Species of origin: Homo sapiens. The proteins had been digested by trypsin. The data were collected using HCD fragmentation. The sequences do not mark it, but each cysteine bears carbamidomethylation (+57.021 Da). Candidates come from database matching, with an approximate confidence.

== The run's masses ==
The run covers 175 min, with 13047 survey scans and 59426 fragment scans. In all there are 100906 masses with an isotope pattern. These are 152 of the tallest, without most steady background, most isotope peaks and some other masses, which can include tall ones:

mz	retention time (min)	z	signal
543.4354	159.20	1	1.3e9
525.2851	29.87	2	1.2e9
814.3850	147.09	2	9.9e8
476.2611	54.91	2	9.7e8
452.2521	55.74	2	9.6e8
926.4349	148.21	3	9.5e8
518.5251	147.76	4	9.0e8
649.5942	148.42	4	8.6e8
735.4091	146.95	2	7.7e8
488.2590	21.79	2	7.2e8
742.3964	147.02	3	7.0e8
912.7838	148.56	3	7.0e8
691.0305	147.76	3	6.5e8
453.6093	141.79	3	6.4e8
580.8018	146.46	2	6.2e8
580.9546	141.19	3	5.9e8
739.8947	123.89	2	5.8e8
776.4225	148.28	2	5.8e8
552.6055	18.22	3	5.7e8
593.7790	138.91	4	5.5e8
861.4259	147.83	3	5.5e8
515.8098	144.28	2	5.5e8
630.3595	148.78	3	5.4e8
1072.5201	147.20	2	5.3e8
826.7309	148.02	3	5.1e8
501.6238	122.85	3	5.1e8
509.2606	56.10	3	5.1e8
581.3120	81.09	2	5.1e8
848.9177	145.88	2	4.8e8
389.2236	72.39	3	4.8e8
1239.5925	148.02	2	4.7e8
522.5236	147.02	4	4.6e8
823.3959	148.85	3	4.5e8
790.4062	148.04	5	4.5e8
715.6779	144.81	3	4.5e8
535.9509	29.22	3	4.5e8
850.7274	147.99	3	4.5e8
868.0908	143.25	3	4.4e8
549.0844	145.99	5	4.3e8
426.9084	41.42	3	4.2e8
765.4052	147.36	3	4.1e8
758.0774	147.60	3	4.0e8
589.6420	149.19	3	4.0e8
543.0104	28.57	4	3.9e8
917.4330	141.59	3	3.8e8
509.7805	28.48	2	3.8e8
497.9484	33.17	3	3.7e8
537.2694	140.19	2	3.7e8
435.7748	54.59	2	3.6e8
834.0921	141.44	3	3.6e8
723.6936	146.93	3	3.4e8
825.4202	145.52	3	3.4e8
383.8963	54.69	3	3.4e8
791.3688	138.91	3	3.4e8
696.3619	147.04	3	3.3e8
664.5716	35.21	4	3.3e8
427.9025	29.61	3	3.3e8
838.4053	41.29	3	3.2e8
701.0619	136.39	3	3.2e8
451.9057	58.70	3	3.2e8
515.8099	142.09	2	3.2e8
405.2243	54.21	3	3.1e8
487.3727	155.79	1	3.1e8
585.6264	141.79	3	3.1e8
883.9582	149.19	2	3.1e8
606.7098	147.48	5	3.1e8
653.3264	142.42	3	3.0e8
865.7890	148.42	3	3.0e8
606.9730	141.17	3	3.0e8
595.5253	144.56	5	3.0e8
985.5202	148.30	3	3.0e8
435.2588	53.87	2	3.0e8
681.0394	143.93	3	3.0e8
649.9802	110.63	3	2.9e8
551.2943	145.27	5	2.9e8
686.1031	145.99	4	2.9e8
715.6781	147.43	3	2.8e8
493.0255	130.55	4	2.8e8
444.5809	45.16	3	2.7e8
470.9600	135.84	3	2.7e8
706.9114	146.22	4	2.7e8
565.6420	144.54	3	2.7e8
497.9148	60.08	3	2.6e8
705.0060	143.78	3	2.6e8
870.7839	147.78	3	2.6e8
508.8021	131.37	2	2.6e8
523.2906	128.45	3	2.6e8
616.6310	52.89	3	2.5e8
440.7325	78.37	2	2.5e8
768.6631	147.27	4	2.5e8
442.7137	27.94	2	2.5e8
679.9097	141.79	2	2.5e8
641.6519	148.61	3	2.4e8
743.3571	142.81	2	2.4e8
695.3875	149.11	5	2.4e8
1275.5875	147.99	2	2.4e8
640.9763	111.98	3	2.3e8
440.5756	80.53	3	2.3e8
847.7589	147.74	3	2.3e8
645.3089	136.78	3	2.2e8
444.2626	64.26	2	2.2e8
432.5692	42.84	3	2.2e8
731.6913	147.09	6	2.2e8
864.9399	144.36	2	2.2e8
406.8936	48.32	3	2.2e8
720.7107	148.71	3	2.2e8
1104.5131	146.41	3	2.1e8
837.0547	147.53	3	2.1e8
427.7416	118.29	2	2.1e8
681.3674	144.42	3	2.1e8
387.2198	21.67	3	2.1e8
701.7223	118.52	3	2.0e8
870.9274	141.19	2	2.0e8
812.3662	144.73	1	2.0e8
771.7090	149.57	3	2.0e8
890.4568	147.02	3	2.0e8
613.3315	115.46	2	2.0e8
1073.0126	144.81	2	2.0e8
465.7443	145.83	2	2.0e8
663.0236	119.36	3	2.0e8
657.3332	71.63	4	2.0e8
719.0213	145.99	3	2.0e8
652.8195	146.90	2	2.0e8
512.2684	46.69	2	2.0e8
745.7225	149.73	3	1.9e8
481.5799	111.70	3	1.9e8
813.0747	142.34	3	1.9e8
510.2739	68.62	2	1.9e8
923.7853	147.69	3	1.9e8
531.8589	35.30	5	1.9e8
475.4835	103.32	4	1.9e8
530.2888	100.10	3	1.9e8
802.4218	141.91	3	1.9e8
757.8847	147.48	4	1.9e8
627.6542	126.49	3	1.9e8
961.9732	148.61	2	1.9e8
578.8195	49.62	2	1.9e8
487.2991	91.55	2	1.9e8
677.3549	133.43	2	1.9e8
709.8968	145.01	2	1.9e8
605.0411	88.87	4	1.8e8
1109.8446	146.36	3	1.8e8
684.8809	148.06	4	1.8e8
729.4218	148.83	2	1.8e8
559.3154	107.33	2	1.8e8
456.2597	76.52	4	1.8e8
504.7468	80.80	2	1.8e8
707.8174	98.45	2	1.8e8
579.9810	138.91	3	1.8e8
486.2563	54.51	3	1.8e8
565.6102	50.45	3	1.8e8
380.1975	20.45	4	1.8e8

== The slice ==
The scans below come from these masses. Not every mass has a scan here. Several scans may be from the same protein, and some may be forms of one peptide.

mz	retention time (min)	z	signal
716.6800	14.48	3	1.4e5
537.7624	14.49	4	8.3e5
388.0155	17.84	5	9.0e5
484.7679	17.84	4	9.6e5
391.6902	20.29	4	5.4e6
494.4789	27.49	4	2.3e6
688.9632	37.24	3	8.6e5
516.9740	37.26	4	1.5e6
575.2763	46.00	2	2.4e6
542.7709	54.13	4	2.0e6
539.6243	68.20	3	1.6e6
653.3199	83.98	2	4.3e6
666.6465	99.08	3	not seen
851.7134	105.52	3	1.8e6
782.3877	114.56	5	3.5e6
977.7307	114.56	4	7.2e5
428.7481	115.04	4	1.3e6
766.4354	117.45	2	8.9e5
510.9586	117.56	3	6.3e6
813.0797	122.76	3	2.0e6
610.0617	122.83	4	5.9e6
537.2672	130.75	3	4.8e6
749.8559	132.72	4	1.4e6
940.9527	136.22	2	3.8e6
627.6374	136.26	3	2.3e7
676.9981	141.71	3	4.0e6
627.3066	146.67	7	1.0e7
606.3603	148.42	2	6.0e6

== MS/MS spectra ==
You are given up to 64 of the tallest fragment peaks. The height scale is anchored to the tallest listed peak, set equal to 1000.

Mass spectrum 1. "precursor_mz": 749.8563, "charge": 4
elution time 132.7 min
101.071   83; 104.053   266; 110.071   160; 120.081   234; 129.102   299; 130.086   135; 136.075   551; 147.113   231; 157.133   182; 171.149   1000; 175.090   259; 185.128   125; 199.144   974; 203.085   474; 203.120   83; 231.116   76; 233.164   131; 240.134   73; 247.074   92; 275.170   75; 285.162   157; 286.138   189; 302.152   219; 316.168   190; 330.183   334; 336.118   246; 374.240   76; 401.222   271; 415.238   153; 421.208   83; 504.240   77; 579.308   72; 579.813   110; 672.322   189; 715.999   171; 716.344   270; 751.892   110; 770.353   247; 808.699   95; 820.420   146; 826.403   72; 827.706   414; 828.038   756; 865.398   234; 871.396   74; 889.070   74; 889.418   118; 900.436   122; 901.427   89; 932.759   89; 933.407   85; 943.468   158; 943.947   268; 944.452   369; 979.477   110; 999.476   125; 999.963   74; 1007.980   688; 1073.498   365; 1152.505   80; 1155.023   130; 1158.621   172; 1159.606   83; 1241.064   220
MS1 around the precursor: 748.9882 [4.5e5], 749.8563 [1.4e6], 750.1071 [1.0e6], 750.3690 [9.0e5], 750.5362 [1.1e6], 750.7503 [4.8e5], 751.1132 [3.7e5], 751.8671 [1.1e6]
Assignment: VVMALGDYMGASCHACIGGTNVRAEVQK via the M+2 peak [99%]
From: Eukaryotic initiation factor 4A-I (EIF4A1, P60842)
What each peak is:
a2	171.149
b2	199.144
y23^3+ isotope	828.038
y19^2+	1007.980
immonium Y	136.075
internal MA	203.085
y23^3+	827.706
y17^2+ isotope	944.452
y20^2+	1073.498
b3	330.183
y1-18	129.102
b4	401.222
y17^2+	943.947
immonium M	104.053
internal MA-28	175.090
y21^3+	770.353
internal GDY	336.118
y24^3+	865.398
y1	147.113
y23^2+	1241.064
internal VMA	302.152
internal MAL	316.168
internal LGD	286.138
y19^3+	672.322
internal AL-28	157.133
y11	1158.621
y20^3+	715.999
immonium H	110.071
internal VMAL	415.238
y15^2+	820.420
y1-17	130.086
y21^2+	1155.023
internal AL	185.128
y19-17^2+	999.476
y16^2+	900.436
y18^2+	979.477
y11^2+	579.813
y14^2+	751.892
y22^3+	808.699
y26^3+	932.759
internal VM-28	203.120
immonium Q	101.071
internal VM	231.116
y3	374.240
y2	275.170
y25^3+	889.070

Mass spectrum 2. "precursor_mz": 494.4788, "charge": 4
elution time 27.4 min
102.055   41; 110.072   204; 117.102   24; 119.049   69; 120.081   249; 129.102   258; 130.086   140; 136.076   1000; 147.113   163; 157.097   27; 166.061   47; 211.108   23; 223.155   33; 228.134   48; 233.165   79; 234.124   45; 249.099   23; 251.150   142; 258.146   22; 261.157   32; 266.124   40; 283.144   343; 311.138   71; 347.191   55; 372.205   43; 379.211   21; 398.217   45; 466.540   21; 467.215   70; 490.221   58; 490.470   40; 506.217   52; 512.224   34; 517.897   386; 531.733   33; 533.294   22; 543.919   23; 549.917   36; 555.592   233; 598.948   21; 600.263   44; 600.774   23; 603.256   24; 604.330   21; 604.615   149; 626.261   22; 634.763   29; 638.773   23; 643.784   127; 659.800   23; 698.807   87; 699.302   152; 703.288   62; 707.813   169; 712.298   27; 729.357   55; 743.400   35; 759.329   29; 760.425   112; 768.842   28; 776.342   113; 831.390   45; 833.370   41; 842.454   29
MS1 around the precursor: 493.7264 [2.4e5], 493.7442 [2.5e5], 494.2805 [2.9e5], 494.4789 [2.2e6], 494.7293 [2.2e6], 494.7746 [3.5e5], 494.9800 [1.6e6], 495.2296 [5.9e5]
Assignment: no peptide assigned

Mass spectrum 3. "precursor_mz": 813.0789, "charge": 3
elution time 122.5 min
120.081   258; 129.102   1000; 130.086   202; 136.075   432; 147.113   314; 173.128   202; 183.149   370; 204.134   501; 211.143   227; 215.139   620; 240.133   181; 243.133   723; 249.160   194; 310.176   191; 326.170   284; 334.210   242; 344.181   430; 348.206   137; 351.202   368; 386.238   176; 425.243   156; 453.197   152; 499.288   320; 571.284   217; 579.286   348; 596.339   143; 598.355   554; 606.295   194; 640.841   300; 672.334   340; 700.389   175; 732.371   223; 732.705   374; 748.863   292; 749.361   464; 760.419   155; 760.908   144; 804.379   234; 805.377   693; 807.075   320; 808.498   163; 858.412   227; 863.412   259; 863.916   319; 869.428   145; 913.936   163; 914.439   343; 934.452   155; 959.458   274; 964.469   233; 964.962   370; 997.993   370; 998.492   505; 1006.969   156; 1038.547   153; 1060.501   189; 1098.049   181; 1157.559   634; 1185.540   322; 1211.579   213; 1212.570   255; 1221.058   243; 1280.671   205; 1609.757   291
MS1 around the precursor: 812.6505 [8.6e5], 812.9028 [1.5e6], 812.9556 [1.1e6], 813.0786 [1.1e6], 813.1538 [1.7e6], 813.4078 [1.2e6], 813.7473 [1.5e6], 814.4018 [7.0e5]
Assignment: LETVKEKPPEEPTTWTGYFGK [99%]
From: WD repeat domain phosphoinositide-interacting protein 2 (WIPI2, Q9Y4P8)
What each peak is:
y1-18	129.102
b2	243.133
y14^2+	805.377
y10	1157.559
a2	215.139
y17^2+ isotope	998.492
y2	204.134
immonium Y	136.075
b3	344.181
y19^3+ isotope	732.705
y17^2+	997.993
y3	351.202
y10^2+	579.286
y6	672.334
parent-18^3+	807.075
y1	147.113
b11^2+	640.841
y14	1609.757
b3-18	326.170
y8	959.458
immonium F	120.081
y7	858.412
y19^3+	732.371
y5	571.284
b11	1280.671
y1-17	130.086
y9	1060.501
y19^2+	1098.049
internal KEK	386.238
b6	700.389
b4-18	425.243
internal PPEE	453.197
y15^2+	869.428

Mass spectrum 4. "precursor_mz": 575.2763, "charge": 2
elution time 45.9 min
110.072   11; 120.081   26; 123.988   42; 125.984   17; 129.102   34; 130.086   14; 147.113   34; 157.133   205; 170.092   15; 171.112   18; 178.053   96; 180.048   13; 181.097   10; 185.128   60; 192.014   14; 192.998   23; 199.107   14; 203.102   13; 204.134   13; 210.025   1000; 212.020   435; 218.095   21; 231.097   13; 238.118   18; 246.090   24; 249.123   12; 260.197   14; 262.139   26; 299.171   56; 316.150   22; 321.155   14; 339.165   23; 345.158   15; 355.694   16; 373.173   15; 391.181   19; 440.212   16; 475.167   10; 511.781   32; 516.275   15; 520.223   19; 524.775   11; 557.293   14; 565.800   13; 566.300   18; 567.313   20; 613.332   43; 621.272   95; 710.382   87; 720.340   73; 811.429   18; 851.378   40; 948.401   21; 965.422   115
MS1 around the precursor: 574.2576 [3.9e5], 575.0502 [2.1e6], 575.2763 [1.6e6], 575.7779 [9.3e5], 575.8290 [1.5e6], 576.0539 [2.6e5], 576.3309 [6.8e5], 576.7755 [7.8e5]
Assignment: AINMVTEEDK [99%]
From: Eukaryotic initiation factor 4A-I (EIF4A1, P60842)
What each peak is:
a2	157.133
y8	965.422
y5	621.272
y6	720.340
b2	185.128
b3	299.171
y7	851.378
y1-18	129.102
y1	147.113
y2	262.139
y8-17	948.401
y4	520.223
y3	391.181
internal NMV	345.158
y3-18	373.173
y1-17	130.086
internal TEED	475.167

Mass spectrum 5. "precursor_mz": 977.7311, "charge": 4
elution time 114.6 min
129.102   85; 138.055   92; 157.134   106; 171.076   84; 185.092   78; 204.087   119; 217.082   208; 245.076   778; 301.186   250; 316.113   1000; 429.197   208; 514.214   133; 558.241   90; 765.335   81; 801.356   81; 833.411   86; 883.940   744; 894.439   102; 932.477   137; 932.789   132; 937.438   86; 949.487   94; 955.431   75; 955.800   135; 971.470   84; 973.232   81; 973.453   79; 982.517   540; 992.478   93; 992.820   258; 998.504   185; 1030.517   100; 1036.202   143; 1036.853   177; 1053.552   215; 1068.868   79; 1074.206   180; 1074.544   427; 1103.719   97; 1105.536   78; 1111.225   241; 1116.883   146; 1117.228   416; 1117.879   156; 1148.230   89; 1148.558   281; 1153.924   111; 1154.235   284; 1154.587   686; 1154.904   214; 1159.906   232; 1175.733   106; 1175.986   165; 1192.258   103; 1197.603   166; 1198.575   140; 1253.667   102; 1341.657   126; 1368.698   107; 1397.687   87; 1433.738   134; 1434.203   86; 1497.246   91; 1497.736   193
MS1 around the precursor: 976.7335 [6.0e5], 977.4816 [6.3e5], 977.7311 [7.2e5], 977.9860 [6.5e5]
Assignment: DEALEQNIQALEENHQTQEQESLVQEDKTRKPK via the M+2 peak [30%]; else DEALEQNIQALEEN(+0.98)HQTQEQESLVQEDKTRKPK via the M+1 peak [20%]; else DEALEQN(+0.98)IQALEENHQTQEQESLVQEDKTRKPK via the M+1 peak [5%]; else DEALEQNIQALEENHQTQEQESLVQ(+0.98)EDKTRKPK via the M+1 peak [5%]
From: Microtubule-associated protein 1A (MAP1A, P78559), if the peptide is right
What each peak is, taking the likeliest candidate:
b3	316.113
b2	245.076
y27^3+ isotope	1074.544
y29^3+	1159.906
b4	429.197
a2	217.082
y25^2+ isotope	1497.736
y25^3+	998.504
y27^3+	1074.206
y30^3+	1197.603
y28^3+	1116.883
y26^3+	1036.202
y24^3+	955.800
y22^3+	894.439
y25^2+	1497.246
b5	558.241
y23^2+	1397.687
y1-18	129.102
b17-18^2+	973.453

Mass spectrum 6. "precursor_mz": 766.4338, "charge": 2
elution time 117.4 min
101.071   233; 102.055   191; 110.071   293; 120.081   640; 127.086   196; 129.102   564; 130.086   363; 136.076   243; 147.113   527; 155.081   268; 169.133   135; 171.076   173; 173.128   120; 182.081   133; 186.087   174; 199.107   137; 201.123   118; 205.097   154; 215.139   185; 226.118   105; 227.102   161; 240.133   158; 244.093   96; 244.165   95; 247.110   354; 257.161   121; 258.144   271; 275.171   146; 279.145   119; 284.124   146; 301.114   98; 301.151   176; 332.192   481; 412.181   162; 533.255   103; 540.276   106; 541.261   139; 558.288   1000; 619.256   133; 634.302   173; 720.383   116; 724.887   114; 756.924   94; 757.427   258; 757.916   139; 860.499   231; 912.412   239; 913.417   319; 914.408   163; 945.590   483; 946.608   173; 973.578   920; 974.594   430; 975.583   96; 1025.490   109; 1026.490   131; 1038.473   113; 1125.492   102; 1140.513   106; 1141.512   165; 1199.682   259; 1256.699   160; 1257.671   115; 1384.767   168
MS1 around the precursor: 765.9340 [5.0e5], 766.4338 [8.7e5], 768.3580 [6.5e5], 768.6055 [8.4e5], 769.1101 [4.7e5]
Assignment: GTVIRVFSIPEGQK via the M+1 peak [90%]
From: WD repeat domain phosphoinositide-interacting protein 2 (WIPI2, Q9Y4P8)
What each peak is:
y5	558.288
b9	973.578
immonium F	120.081
y1-18	129.102
y1	147.113
a9	945.590
y3	332.192
y1-17	130.086
b3	258.144
b11	1199.682
parent-17^2+	757.427
immonium Q	101.071
b8	860.499
immonium E	102.055
internal GQ	186.087
b13	1384.767
internal PEGQ	412.181
internal PE	227.102
b12	1256.699
b3-18	240.133
internal PEG	284.124
y2	275.171
y5-17	541.261
internal PE-28	199.107
y2-18	257.161
internal TV-28	173.128
internal TV	201.123
y5-18	540.276
parent-18^2+	756.924

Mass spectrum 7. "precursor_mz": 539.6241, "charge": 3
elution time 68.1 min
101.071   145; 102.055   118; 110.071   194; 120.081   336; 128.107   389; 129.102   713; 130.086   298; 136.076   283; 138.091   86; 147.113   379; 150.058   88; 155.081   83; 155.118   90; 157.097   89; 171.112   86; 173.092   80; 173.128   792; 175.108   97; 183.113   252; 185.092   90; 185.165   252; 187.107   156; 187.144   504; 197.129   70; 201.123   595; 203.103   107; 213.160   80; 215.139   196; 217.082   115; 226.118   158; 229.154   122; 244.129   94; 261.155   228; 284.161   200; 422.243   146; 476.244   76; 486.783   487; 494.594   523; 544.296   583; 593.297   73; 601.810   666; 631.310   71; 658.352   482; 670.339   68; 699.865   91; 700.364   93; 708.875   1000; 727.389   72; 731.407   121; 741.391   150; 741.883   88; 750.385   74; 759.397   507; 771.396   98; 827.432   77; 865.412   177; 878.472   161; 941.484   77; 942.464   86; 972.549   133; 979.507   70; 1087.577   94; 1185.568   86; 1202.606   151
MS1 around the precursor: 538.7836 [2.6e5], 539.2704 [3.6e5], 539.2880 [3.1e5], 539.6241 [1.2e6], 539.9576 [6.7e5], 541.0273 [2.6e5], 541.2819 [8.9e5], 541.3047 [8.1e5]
Assignment: none found

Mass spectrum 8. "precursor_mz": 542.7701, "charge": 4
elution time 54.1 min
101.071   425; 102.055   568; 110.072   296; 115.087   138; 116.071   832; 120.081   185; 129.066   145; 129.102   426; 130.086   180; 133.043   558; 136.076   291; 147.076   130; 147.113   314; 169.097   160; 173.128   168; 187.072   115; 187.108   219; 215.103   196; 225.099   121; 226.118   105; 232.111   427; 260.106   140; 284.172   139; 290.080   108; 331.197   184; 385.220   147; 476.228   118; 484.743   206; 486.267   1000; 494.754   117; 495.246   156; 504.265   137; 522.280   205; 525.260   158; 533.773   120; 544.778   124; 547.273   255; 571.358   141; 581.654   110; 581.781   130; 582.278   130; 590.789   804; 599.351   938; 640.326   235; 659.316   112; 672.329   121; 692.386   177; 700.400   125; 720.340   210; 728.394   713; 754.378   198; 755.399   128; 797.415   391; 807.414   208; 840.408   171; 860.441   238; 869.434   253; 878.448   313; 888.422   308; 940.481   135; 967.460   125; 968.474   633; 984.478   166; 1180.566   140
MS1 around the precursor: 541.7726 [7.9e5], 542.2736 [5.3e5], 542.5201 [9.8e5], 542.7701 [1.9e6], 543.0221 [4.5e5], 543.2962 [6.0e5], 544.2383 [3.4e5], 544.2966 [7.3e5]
Assignment: unassigned
A peptide near this m/z would explain some peaks: RVTELECVSSQANAVHTHK (4+, m/z 542.27): y1 147.113, y2 284.172, y3 385.220, b4 486.267, y4 522.280, b5 599.351, y6 692.386, b6 728.394, b7 888.422

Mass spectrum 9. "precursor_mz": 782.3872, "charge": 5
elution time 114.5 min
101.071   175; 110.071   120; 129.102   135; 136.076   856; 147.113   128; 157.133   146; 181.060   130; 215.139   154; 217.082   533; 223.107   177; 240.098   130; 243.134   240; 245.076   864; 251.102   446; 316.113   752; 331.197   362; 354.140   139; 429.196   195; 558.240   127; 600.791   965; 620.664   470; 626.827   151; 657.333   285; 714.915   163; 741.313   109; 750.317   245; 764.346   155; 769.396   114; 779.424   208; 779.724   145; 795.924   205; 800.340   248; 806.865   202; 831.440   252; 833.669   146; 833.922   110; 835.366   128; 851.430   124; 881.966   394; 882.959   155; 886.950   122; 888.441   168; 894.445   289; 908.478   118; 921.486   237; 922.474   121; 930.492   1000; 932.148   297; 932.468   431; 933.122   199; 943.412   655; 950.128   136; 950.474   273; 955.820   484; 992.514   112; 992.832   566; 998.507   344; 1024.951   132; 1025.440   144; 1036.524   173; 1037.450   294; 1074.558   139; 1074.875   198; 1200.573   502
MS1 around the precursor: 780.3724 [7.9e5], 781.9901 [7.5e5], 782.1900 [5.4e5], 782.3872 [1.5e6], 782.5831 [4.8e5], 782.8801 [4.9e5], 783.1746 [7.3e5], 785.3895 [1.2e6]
Assignment: DEALEQNIQALEENHQTQEQESLVQEDKTRKPK via the M+2 peak [65%]; else DEALEQNIQALEENHQTQEQ(+0.98)ESLVQEDKTRKPK via the M+1 peak [10%]
From: Microtubule-associated protein 1A (MAP1A, P78559), if the peptide is right
What each peak is, taking the likeliest candidate:
b2	245.076
b3	316.113
a2	217.082
y24^3+	955.820
y25^3+	998.507
y23^3+	932.148
y22^3+	894.445
b7	800.340
y13^2+	779.424
b4	429.196
immonium Q	101.071
y12^2+	714.915
y1-18	129.102
y1	147.113
b5	558.240
y21^3+	851.430
immonium H	110.071

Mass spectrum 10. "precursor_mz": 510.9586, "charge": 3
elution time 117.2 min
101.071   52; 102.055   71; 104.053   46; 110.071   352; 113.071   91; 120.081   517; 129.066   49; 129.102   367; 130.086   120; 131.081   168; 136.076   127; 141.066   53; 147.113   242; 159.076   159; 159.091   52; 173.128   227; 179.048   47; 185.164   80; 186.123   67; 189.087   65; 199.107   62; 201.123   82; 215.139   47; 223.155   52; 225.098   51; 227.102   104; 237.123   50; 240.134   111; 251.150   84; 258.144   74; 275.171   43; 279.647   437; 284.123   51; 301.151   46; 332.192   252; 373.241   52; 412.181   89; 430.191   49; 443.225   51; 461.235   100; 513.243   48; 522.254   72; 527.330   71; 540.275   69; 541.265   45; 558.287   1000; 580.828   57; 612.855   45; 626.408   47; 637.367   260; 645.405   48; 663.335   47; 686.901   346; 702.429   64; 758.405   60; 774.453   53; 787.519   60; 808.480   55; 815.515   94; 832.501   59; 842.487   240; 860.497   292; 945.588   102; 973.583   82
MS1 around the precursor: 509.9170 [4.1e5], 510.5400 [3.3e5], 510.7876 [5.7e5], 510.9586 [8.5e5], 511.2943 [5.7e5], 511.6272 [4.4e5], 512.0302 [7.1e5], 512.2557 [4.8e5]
Assignment: GTVIRVFSIPEGQK [99%]
From: WD repeat domain phosphoinositide-interacting protein 2 (WIPI2, Q9Y4P8)
What each peak is:
y5	558.287
immonium F	120.081
y5^2+	279.647
y1-18	129.102
y12^2+	686.901
b8	860.497
y11^2+	637.367
y3	332.192
y1	147.113
b8-18	842.487
internal TV-28	173.128
a2	131.081
b2	159.076
y1-17	130.086
b3-18	240.134
internal PE	227.102
a9	945.588
y4	461.235
internal PEGQ	412.181
internal TV	201.123
b9	973.583
b3	258.144
b5	527.330
immonium E	102.055
y5-18	540.275
internal PE-28	199.107
y7	758.405
a8	832.501
y10^2+	580.828
b2-18	141.066
immonium Q	101.071
internal PEG	284.123
y4-18	443.225
y5-17	541.265
y2	275.171

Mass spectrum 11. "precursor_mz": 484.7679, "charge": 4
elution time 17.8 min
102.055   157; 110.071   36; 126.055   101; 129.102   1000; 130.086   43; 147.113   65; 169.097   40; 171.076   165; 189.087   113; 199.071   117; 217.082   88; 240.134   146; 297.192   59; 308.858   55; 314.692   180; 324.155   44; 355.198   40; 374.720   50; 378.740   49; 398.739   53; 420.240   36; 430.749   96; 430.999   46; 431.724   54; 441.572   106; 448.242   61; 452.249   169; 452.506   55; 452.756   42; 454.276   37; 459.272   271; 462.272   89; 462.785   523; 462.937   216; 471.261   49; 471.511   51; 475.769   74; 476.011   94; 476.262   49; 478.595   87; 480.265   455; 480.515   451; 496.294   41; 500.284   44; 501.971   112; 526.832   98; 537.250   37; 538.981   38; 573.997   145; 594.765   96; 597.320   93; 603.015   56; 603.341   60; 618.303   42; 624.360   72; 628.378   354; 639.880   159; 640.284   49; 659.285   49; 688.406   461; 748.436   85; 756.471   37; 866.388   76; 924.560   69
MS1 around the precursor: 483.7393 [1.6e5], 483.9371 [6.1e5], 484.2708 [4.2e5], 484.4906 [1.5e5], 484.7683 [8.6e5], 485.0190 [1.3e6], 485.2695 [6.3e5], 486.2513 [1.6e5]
Assignment: ESSEKPPEKPAKPERVK [99%]
From: Microtubule-associated protein 1A (MAP1A, P78559)
What each peak is:
y1-18	129.102
y8^2+	462.785
y12^2+	688.406
parent-18^4+	480.265
parent-17^4+	480.515
y5	628.378
y12^3+	459.272
y5^2+	314.692
internal EKPP	452.249
y11^2+	639.880
a1	102.055
y15^3+	573.997
b2-18	199.071
a2	189.087
y13^3+	501.971
y9^2+	526.832
y15^4+	430.749
b16^3+	597.320
b2	217.082
b8-18	866.388
y8	924.560
y1	147.113
internal KPA	297.192
y16^4+	452.506
y8^3+	308.858
y6^2+	378.740
y15^4+ isotope	430.999
internal PPE	324.155
y1-17	130.086
y16^4+ isotope	452.756
internal EKP	355.198
internal PA	169.097
y8-17^2+	454.276
y6	756.471

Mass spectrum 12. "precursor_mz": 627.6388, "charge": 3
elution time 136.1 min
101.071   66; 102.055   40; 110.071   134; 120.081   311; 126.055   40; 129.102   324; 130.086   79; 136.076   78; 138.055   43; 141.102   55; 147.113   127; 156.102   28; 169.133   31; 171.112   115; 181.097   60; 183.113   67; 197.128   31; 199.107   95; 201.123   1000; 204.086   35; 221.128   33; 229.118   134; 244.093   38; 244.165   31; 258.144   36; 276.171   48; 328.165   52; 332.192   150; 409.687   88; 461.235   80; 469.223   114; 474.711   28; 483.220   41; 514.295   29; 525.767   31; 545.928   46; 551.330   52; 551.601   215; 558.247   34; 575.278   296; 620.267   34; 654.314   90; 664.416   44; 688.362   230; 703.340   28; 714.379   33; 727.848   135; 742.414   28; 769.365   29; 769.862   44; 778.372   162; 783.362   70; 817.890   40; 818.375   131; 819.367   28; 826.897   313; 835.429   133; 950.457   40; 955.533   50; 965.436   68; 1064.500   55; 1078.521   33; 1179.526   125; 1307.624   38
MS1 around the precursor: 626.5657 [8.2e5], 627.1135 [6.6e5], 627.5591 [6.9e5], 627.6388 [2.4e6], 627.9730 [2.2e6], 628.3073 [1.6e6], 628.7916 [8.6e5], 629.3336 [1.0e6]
Assignment: DLPTFKDNDFLNEGQK [99%]
From: Phosphatidylinositol 5-phosphate 4-kinase type-2 beta (PIP4K2B, P78356)
What each peak is:
a2	201.123
y1-18	129.102
y14^2+	826.897
immonium F	120.081
y5	575.278
y6	688.362
y14^3+	551.601
y13^2+	778.372
y3	332.192
y12^2+	727.848
b2	229.118
y7	835.429
y1	147.113
y10	1179.526
internal PT-28	171.112
internal PT	199.107
y11^2+	654.314
y4	461.235
y1-17	130.086
immonium Q	101.071
internal PT-18	181.097
y9	1064.500
internal FK	276.171
y13-17^2+	769.862
immonium E	102.055
y14-18^2+	817.890
y8	950.457
y11	1307.624
internal NE	244.093
y2-17	258.144
y5-17	558.247
y13-18^2+	769.365
internal PTFKDN	703.340

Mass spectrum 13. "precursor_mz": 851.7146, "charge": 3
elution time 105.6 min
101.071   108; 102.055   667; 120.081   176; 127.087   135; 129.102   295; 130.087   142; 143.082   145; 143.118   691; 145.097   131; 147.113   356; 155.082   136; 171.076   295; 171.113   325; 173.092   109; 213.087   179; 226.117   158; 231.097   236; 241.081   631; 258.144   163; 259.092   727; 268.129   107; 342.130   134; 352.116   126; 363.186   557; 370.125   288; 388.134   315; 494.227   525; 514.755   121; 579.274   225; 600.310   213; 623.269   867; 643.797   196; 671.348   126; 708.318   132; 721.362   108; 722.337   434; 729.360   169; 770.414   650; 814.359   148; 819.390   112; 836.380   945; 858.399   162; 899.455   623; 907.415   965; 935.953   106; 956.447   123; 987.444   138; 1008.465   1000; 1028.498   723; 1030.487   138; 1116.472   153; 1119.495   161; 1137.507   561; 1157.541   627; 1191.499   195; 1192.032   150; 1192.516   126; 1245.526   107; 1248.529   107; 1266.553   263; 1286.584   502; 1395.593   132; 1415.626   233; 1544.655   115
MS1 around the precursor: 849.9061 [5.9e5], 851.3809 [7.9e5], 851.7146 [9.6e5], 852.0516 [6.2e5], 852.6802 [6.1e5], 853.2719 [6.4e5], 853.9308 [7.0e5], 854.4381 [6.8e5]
Assignment: GLSGERAVEEEEEETANVEMSEK via the M+1 peak [99%]
From: Microtubule-associated protein 1A (MAP1A, P78559)
What each peak is:
y9	1008.465
y8	907.415
y7	836.380
y5	623.269
internal EE	259.092
b10	1028.498
a2	143.118
immonium E	102.055
b8	770.414
internal EE-18	241.081
b11	1157.541
b9	899.455
y10	1137.507
y3	363.186
y4	494.227
b12	1286.584
y6	722.337
y1	147.113
b2	171.113
internal EEE	388.134
y1-18	129.102
internal EEE-18	370.125
y11	1266.553
internal ET	231.097
b13	1415.626
b11^2+	579.274
b6	600.310
b12^2+	643.797
internal ET-18	213.087
b3	258.144
y19^2+	1119.495
b15-18^2+	814.359
y1-17	130.087
y12	1395.593
b13^2+	708.318
b7	671.348
b10^2+	514.755
b14	1544.655
y3-18^2+	173.092
y11-18	1248.529

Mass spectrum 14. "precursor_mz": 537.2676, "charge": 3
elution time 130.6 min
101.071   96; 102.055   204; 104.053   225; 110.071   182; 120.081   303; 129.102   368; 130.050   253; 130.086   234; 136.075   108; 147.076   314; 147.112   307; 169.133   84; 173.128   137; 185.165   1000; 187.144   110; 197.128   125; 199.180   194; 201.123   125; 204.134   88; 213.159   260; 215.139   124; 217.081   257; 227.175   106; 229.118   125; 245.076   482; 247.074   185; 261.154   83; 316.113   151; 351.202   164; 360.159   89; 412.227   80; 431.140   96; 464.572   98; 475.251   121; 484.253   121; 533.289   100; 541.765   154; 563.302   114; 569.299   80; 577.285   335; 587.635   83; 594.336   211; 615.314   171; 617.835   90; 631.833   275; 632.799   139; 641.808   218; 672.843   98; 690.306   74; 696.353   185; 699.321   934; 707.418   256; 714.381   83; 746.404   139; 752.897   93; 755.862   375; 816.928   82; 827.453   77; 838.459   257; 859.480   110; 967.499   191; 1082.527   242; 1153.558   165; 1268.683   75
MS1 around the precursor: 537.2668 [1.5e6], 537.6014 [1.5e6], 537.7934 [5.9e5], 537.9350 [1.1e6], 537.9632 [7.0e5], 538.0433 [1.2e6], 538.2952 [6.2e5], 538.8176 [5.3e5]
Assignment: VLDEADEMLSRGFK [99%]
From: Eukaryotic initiation factor 4A-I (EIF4A1, P60842) (or a close relative)
What each peak is:
a2	185.165
y12^2+	699.321
internal DE	245.076
y13^2+	755.862
y1-18	129.102
y10^2+	577.285
y1	147.112
immonium F	120.081
b2	213.159
internal DE-28	217.081
y7	838.459
y6	707.418
y9	1082.527
y1-17	130.086
immonium M	104.053
y11^2+	641.808
y5	594.336
immonium E	102.055
y8	967.499
y10	1153.558
y3	351.202
y9^2+	541.765
internal DEA	316.113
y11-18^2+	632.799
internal LS-28	173.128
internal LD	229.118
internal LS	201.123
y8^2+	484.253
y8-18^2+	475.251
internal DEAD	431.140

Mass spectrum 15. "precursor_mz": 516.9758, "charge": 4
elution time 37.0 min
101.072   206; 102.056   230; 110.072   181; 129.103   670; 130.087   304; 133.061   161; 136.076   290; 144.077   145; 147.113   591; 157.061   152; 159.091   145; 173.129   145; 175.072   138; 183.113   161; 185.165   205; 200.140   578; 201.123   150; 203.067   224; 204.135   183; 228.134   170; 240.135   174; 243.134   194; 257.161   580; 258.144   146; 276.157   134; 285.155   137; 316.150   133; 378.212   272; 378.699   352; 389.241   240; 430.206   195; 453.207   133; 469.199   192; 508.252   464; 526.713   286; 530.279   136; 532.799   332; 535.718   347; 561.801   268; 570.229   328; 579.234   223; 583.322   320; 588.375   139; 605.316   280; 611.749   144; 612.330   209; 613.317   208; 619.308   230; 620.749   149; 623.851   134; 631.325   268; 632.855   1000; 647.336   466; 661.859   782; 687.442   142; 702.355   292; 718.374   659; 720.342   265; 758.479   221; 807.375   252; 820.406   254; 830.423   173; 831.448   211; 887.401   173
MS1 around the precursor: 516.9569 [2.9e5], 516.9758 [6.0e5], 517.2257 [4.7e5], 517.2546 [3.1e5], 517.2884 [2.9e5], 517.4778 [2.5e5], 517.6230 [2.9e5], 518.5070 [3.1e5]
Assignment: ESGRSHWDDSTSDSELEK [99%]
From: Microtubule-associated protein 1A (MAP1A, P78559)
What each peak is:
y1-18	129.103
y1	147.113
b9^2+	535.718
b10-18^2+	570.229
y1-17	130.087
b9-18^2+	526.713
y5	605.316
y6	720.342
y7	807.375
y3	389.241
a1	102.056
b10^2+	579.234
b4	430.206
b8-18^2+	469.199
immonium H	110.072
b11-18^2+	620.749
y2-18	258.144
immonium W	159.091
y2	276.157

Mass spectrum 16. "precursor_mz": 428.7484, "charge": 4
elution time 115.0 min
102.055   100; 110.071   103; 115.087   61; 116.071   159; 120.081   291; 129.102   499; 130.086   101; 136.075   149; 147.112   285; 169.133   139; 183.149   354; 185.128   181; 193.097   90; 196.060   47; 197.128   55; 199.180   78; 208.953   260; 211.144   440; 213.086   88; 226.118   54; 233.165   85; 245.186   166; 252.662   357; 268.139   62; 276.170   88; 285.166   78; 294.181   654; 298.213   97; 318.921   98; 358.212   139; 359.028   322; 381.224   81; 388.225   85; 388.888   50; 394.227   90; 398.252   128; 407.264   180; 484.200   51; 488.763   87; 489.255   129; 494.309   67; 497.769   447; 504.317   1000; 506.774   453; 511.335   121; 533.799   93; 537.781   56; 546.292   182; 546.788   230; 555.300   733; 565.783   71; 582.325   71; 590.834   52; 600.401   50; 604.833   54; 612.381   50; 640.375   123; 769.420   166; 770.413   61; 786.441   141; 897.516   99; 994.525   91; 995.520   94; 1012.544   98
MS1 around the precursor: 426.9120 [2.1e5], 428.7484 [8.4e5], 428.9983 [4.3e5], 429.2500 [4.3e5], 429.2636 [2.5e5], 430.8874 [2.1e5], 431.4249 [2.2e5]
Assignment: QRLLEEKDPVPLFK [99%]
From: Large ribosomal subunit protein bL28m (MRPL28, Q13084)
What each peak is:
y4	504.317
b9^2+	555.300
y2	294.181
y1-18	129.102
b8^2+	506.774
b8-18^2+	497.769
internal PL	211.144
y4^2+	252.662
internal PL-28	183.149
immonium F	120.081
y1	147.112
b9-17^2+	546.788
b9-18^2+	546.292
y3	407.264
b6	769.420
internal PLF	358.212
internal PV-28	169.133
b3	398.252
b5	640.375
b4	511.335
y1-17	130.086
immonium E	102.055
b7	897.516
b8	1012.544
b8-17	995.520
b8-18	994.525
internal DP	213.086
y2-18	276.170
b3-17	381.224
b2	285.166
b4-17	494.309
b2-17	268.139
internal PV	197.128
b10^2+	604.833
a5	612.381

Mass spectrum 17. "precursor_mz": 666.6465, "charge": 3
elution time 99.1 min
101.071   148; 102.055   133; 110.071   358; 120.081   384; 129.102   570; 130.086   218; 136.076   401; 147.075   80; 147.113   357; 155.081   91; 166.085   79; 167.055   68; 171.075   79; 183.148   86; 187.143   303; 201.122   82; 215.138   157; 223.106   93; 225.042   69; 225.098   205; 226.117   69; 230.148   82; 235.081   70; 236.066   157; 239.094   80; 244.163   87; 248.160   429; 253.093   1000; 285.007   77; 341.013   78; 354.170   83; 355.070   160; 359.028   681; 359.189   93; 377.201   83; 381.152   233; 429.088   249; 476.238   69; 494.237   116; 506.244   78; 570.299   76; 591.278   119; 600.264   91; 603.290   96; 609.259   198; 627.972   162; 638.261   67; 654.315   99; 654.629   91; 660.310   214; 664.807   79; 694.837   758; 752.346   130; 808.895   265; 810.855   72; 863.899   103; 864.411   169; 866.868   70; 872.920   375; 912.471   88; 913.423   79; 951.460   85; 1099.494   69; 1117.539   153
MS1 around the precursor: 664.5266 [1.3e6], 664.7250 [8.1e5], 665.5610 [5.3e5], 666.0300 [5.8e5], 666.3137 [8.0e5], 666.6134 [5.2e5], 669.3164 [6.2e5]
Assignment: DHQLDTRVSEFYEETK via the M+1 peak [99%]
From: Probable bifunctional dTTP/UTP pyrophosphatase/methyltransferase protein (ASMTL, O95671)
What each peak is:
b2	253.093
y11^2+	694.837
y1-18	129.102
y2	248.160
immonium Y	136.076
immonium F	120.081
y14^2+	872.920
immonium H	110.071
y1	147.113
y13^2+	808.895
b3	381.152
y1-17	130.086
parent-18^3+	660.310
a2	225.098
b5	609.259
y14-17^2+	864.411
y15^3+	627.972
immonium Q	101.071
immonium E	102.055
y12^2+	752.346
b10^2+	591.278
b4	494.237
y3-18	359.189
y3	377.201
y2-18	230.148
b11^2+	664.807
y4	506.244
b13^2+	810.855
b2-18	235.081
b14-17^2+	866.868

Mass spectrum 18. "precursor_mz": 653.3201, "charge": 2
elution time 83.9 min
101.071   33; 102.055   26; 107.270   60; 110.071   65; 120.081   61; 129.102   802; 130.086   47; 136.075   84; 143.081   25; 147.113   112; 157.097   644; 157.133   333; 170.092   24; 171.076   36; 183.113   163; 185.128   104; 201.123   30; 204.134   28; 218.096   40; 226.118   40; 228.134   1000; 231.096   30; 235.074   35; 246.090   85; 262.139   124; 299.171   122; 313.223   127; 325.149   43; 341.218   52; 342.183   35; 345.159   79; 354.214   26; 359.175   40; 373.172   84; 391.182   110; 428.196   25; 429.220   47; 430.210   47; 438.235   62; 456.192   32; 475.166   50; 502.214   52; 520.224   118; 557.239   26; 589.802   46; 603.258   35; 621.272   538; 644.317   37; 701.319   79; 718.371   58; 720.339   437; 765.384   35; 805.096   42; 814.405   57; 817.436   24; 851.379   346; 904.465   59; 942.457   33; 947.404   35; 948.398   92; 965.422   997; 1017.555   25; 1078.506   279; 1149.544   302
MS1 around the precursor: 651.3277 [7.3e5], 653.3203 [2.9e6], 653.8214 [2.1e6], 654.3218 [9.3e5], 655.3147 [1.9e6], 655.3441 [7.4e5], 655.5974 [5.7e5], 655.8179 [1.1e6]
Compared with scan 4, the neutral mass is about 156.09 Da heavier. Recurring here: scan 4's y1, y2, y3, y4, y5, y6, y7 and y8. Moved by the same mass: that scan's b2 to 341.218 (b4 here).
Assignment: GVAINMVTEEDK [99%]
From: Eukaryotic initiation factor 4A-I (EIF4A1, P60842)
What each peak is:
b3	228.134
y8	965.422
a2	129.102
b2	157.097
y5	621.272
y6	720.339
y7	851.379
internal AI-28	157.133
y10	1149.544
y9	1078.506
internal VT-18	183.113
a4	313.223
y2	262.139
internal AIN	299.171
y4	520.224
y1	147.113
y3	391.182
internal AI	185.128
y8-17	948.398
internal NM	246.090
y3-18	373.172
internal NMV	345.159
b5-17	438.235
b4	341.218
y4-18	502.214
internal TEED	475.166
internal AINM	430.210
y1-17	130.086
internal INM	359.175
internal NM-28	218.096
parent-18^2+	644.317
y5-18	603.258
y8-18	947.404
internal VT	201.123
internal TE	231.096
immonium E	102.055

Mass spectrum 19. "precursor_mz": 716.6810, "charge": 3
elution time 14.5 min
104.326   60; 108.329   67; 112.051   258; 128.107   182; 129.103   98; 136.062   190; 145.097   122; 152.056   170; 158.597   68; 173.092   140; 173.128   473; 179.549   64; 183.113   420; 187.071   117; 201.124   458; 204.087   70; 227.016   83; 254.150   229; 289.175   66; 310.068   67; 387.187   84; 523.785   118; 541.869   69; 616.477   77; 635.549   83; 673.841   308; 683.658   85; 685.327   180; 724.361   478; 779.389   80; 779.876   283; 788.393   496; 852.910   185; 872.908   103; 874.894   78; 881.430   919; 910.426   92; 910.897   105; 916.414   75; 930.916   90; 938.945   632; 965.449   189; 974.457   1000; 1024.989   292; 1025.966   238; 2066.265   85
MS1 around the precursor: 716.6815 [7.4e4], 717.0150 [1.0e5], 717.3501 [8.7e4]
Assignment: VTADGEQTGQDAERTNTRAK [90%]
From: Laminin subunit alpha-2 (LAMA2, P24043)
What each peak is:
y18^2+	974.457
y16^2+	881.430
y17^2+	938.945
y14^2+	788.393
y13^2+	724.361
a2	173.128
b2	201.124
b2-18	183.113
y12^2+	673.841
y19^2+	1024.989
y14-17^2+	779.876
b3-18	254.150
y18-18^2+	965.449
y15^2+	852.910
internal TA	173.092
internal TA-28	145.097
y9^2+	523.785
internal AD	187.071
y16-17^2+	872.908
y1-18	129.103
y19^3+	683.658
b4	387.187
y14-18^2+	779.389

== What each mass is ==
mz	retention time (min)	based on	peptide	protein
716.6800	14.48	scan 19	VTADGEQTGQDAERTNTRAK	LAMA2
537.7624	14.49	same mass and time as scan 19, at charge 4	VTADGEQTGQDAERTNTRAK	LAMA2
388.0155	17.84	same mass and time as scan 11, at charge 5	ESSEKPPEKPAKPERVK	MAP1A
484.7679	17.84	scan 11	ESSEKPPEKPAKPERVK	MAP1A
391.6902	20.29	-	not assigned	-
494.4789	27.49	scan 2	not assigned	-
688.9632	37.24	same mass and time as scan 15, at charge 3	ESGRSHWDDSTSDSELEK	MAP1A
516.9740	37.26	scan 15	ESGRSHWDDSTSDSELEK	MAP1A
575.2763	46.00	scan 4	AINMVTEEDK	EIF4A1
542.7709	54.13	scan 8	not assigned	-
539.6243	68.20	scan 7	not assigned	-
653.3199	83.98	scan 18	GVAINMVTEEDK	EIF4A1
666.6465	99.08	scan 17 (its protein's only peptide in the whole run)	DHQLDTRVSEFYEETK via the M+1 peak	ASMTL (rests on one peptide)
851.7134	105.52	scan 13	GLSGERAVEEEEEETANVEMSEK via the M+1 peak	MAP1A
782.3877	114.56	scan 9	DEALEQNIQALEENHQTQEQESLVQEDKTRKPK via the M+2 peak (uncertain)	MAP1A, if the peptide is right
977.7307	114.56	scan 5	DEALEQNIQALEENHQTQEQESLVQEDKTRKPK via the M+2 peak (only a guess)	MAP1A, if the peptide is right
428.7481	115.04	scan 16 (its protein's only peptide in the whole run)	QRLLEEKDPVPLFK	MRPL28 (rests on one peptide)
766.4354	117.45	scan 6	GTVIRVFSIPEGQK via the M+1 peak	WIPI2
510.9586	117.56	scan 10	GTVIRVFSIPEGQK	WIPI2
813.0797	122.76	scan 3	LETVKEKPPEEPTTWTGYFGK	WIPI2
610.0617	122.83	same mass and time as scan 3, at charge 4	LETVKEKPPEEPTTWTGYFGK	WIPI2
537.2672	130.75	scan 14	VLDEADEMLSRGFK	EIF4A1 (or a close relative)
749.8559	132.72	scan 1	VVMALGDYMGASCHACIGGTNVRAEVQK via the M+2 peak	EIF4A1
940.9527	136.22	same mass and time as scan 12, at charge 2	DLPTFKDNDFLNEGQK	PIP4K2B
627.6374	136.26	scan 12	DLPTFKDNDFLNEGQK	PIP4K2B
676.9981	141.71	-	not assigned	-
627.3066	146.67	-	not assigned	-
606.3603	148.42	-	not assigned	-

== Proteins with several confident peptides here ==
- Scans 1, 4, 14 and 18: 4 peptides of Eukaryotic initiation factor 4A-I (EIF4A1, P60842). These scans cover residues 119-146, 180-193 and 370-381 of its 406 residues. 1 of the peptides could also come from a close relative.
- Scans 3, 6 and 10: 2 peptides of WD repeat domain phosphoinositide-interacting protein 2 (WIPI2, Q9Y4P8). These scans cover residues 224-237 and 277-297 of its 454 residues.
- Scans 11, 13 and 15: 3 peptides of Microtubule-associated protein 1A (MAP1A, P78559). These scans cover residues 365-381, 931-953 and 2095-2112 of its 2803 residues. Scans 5 and 9 may belong here too.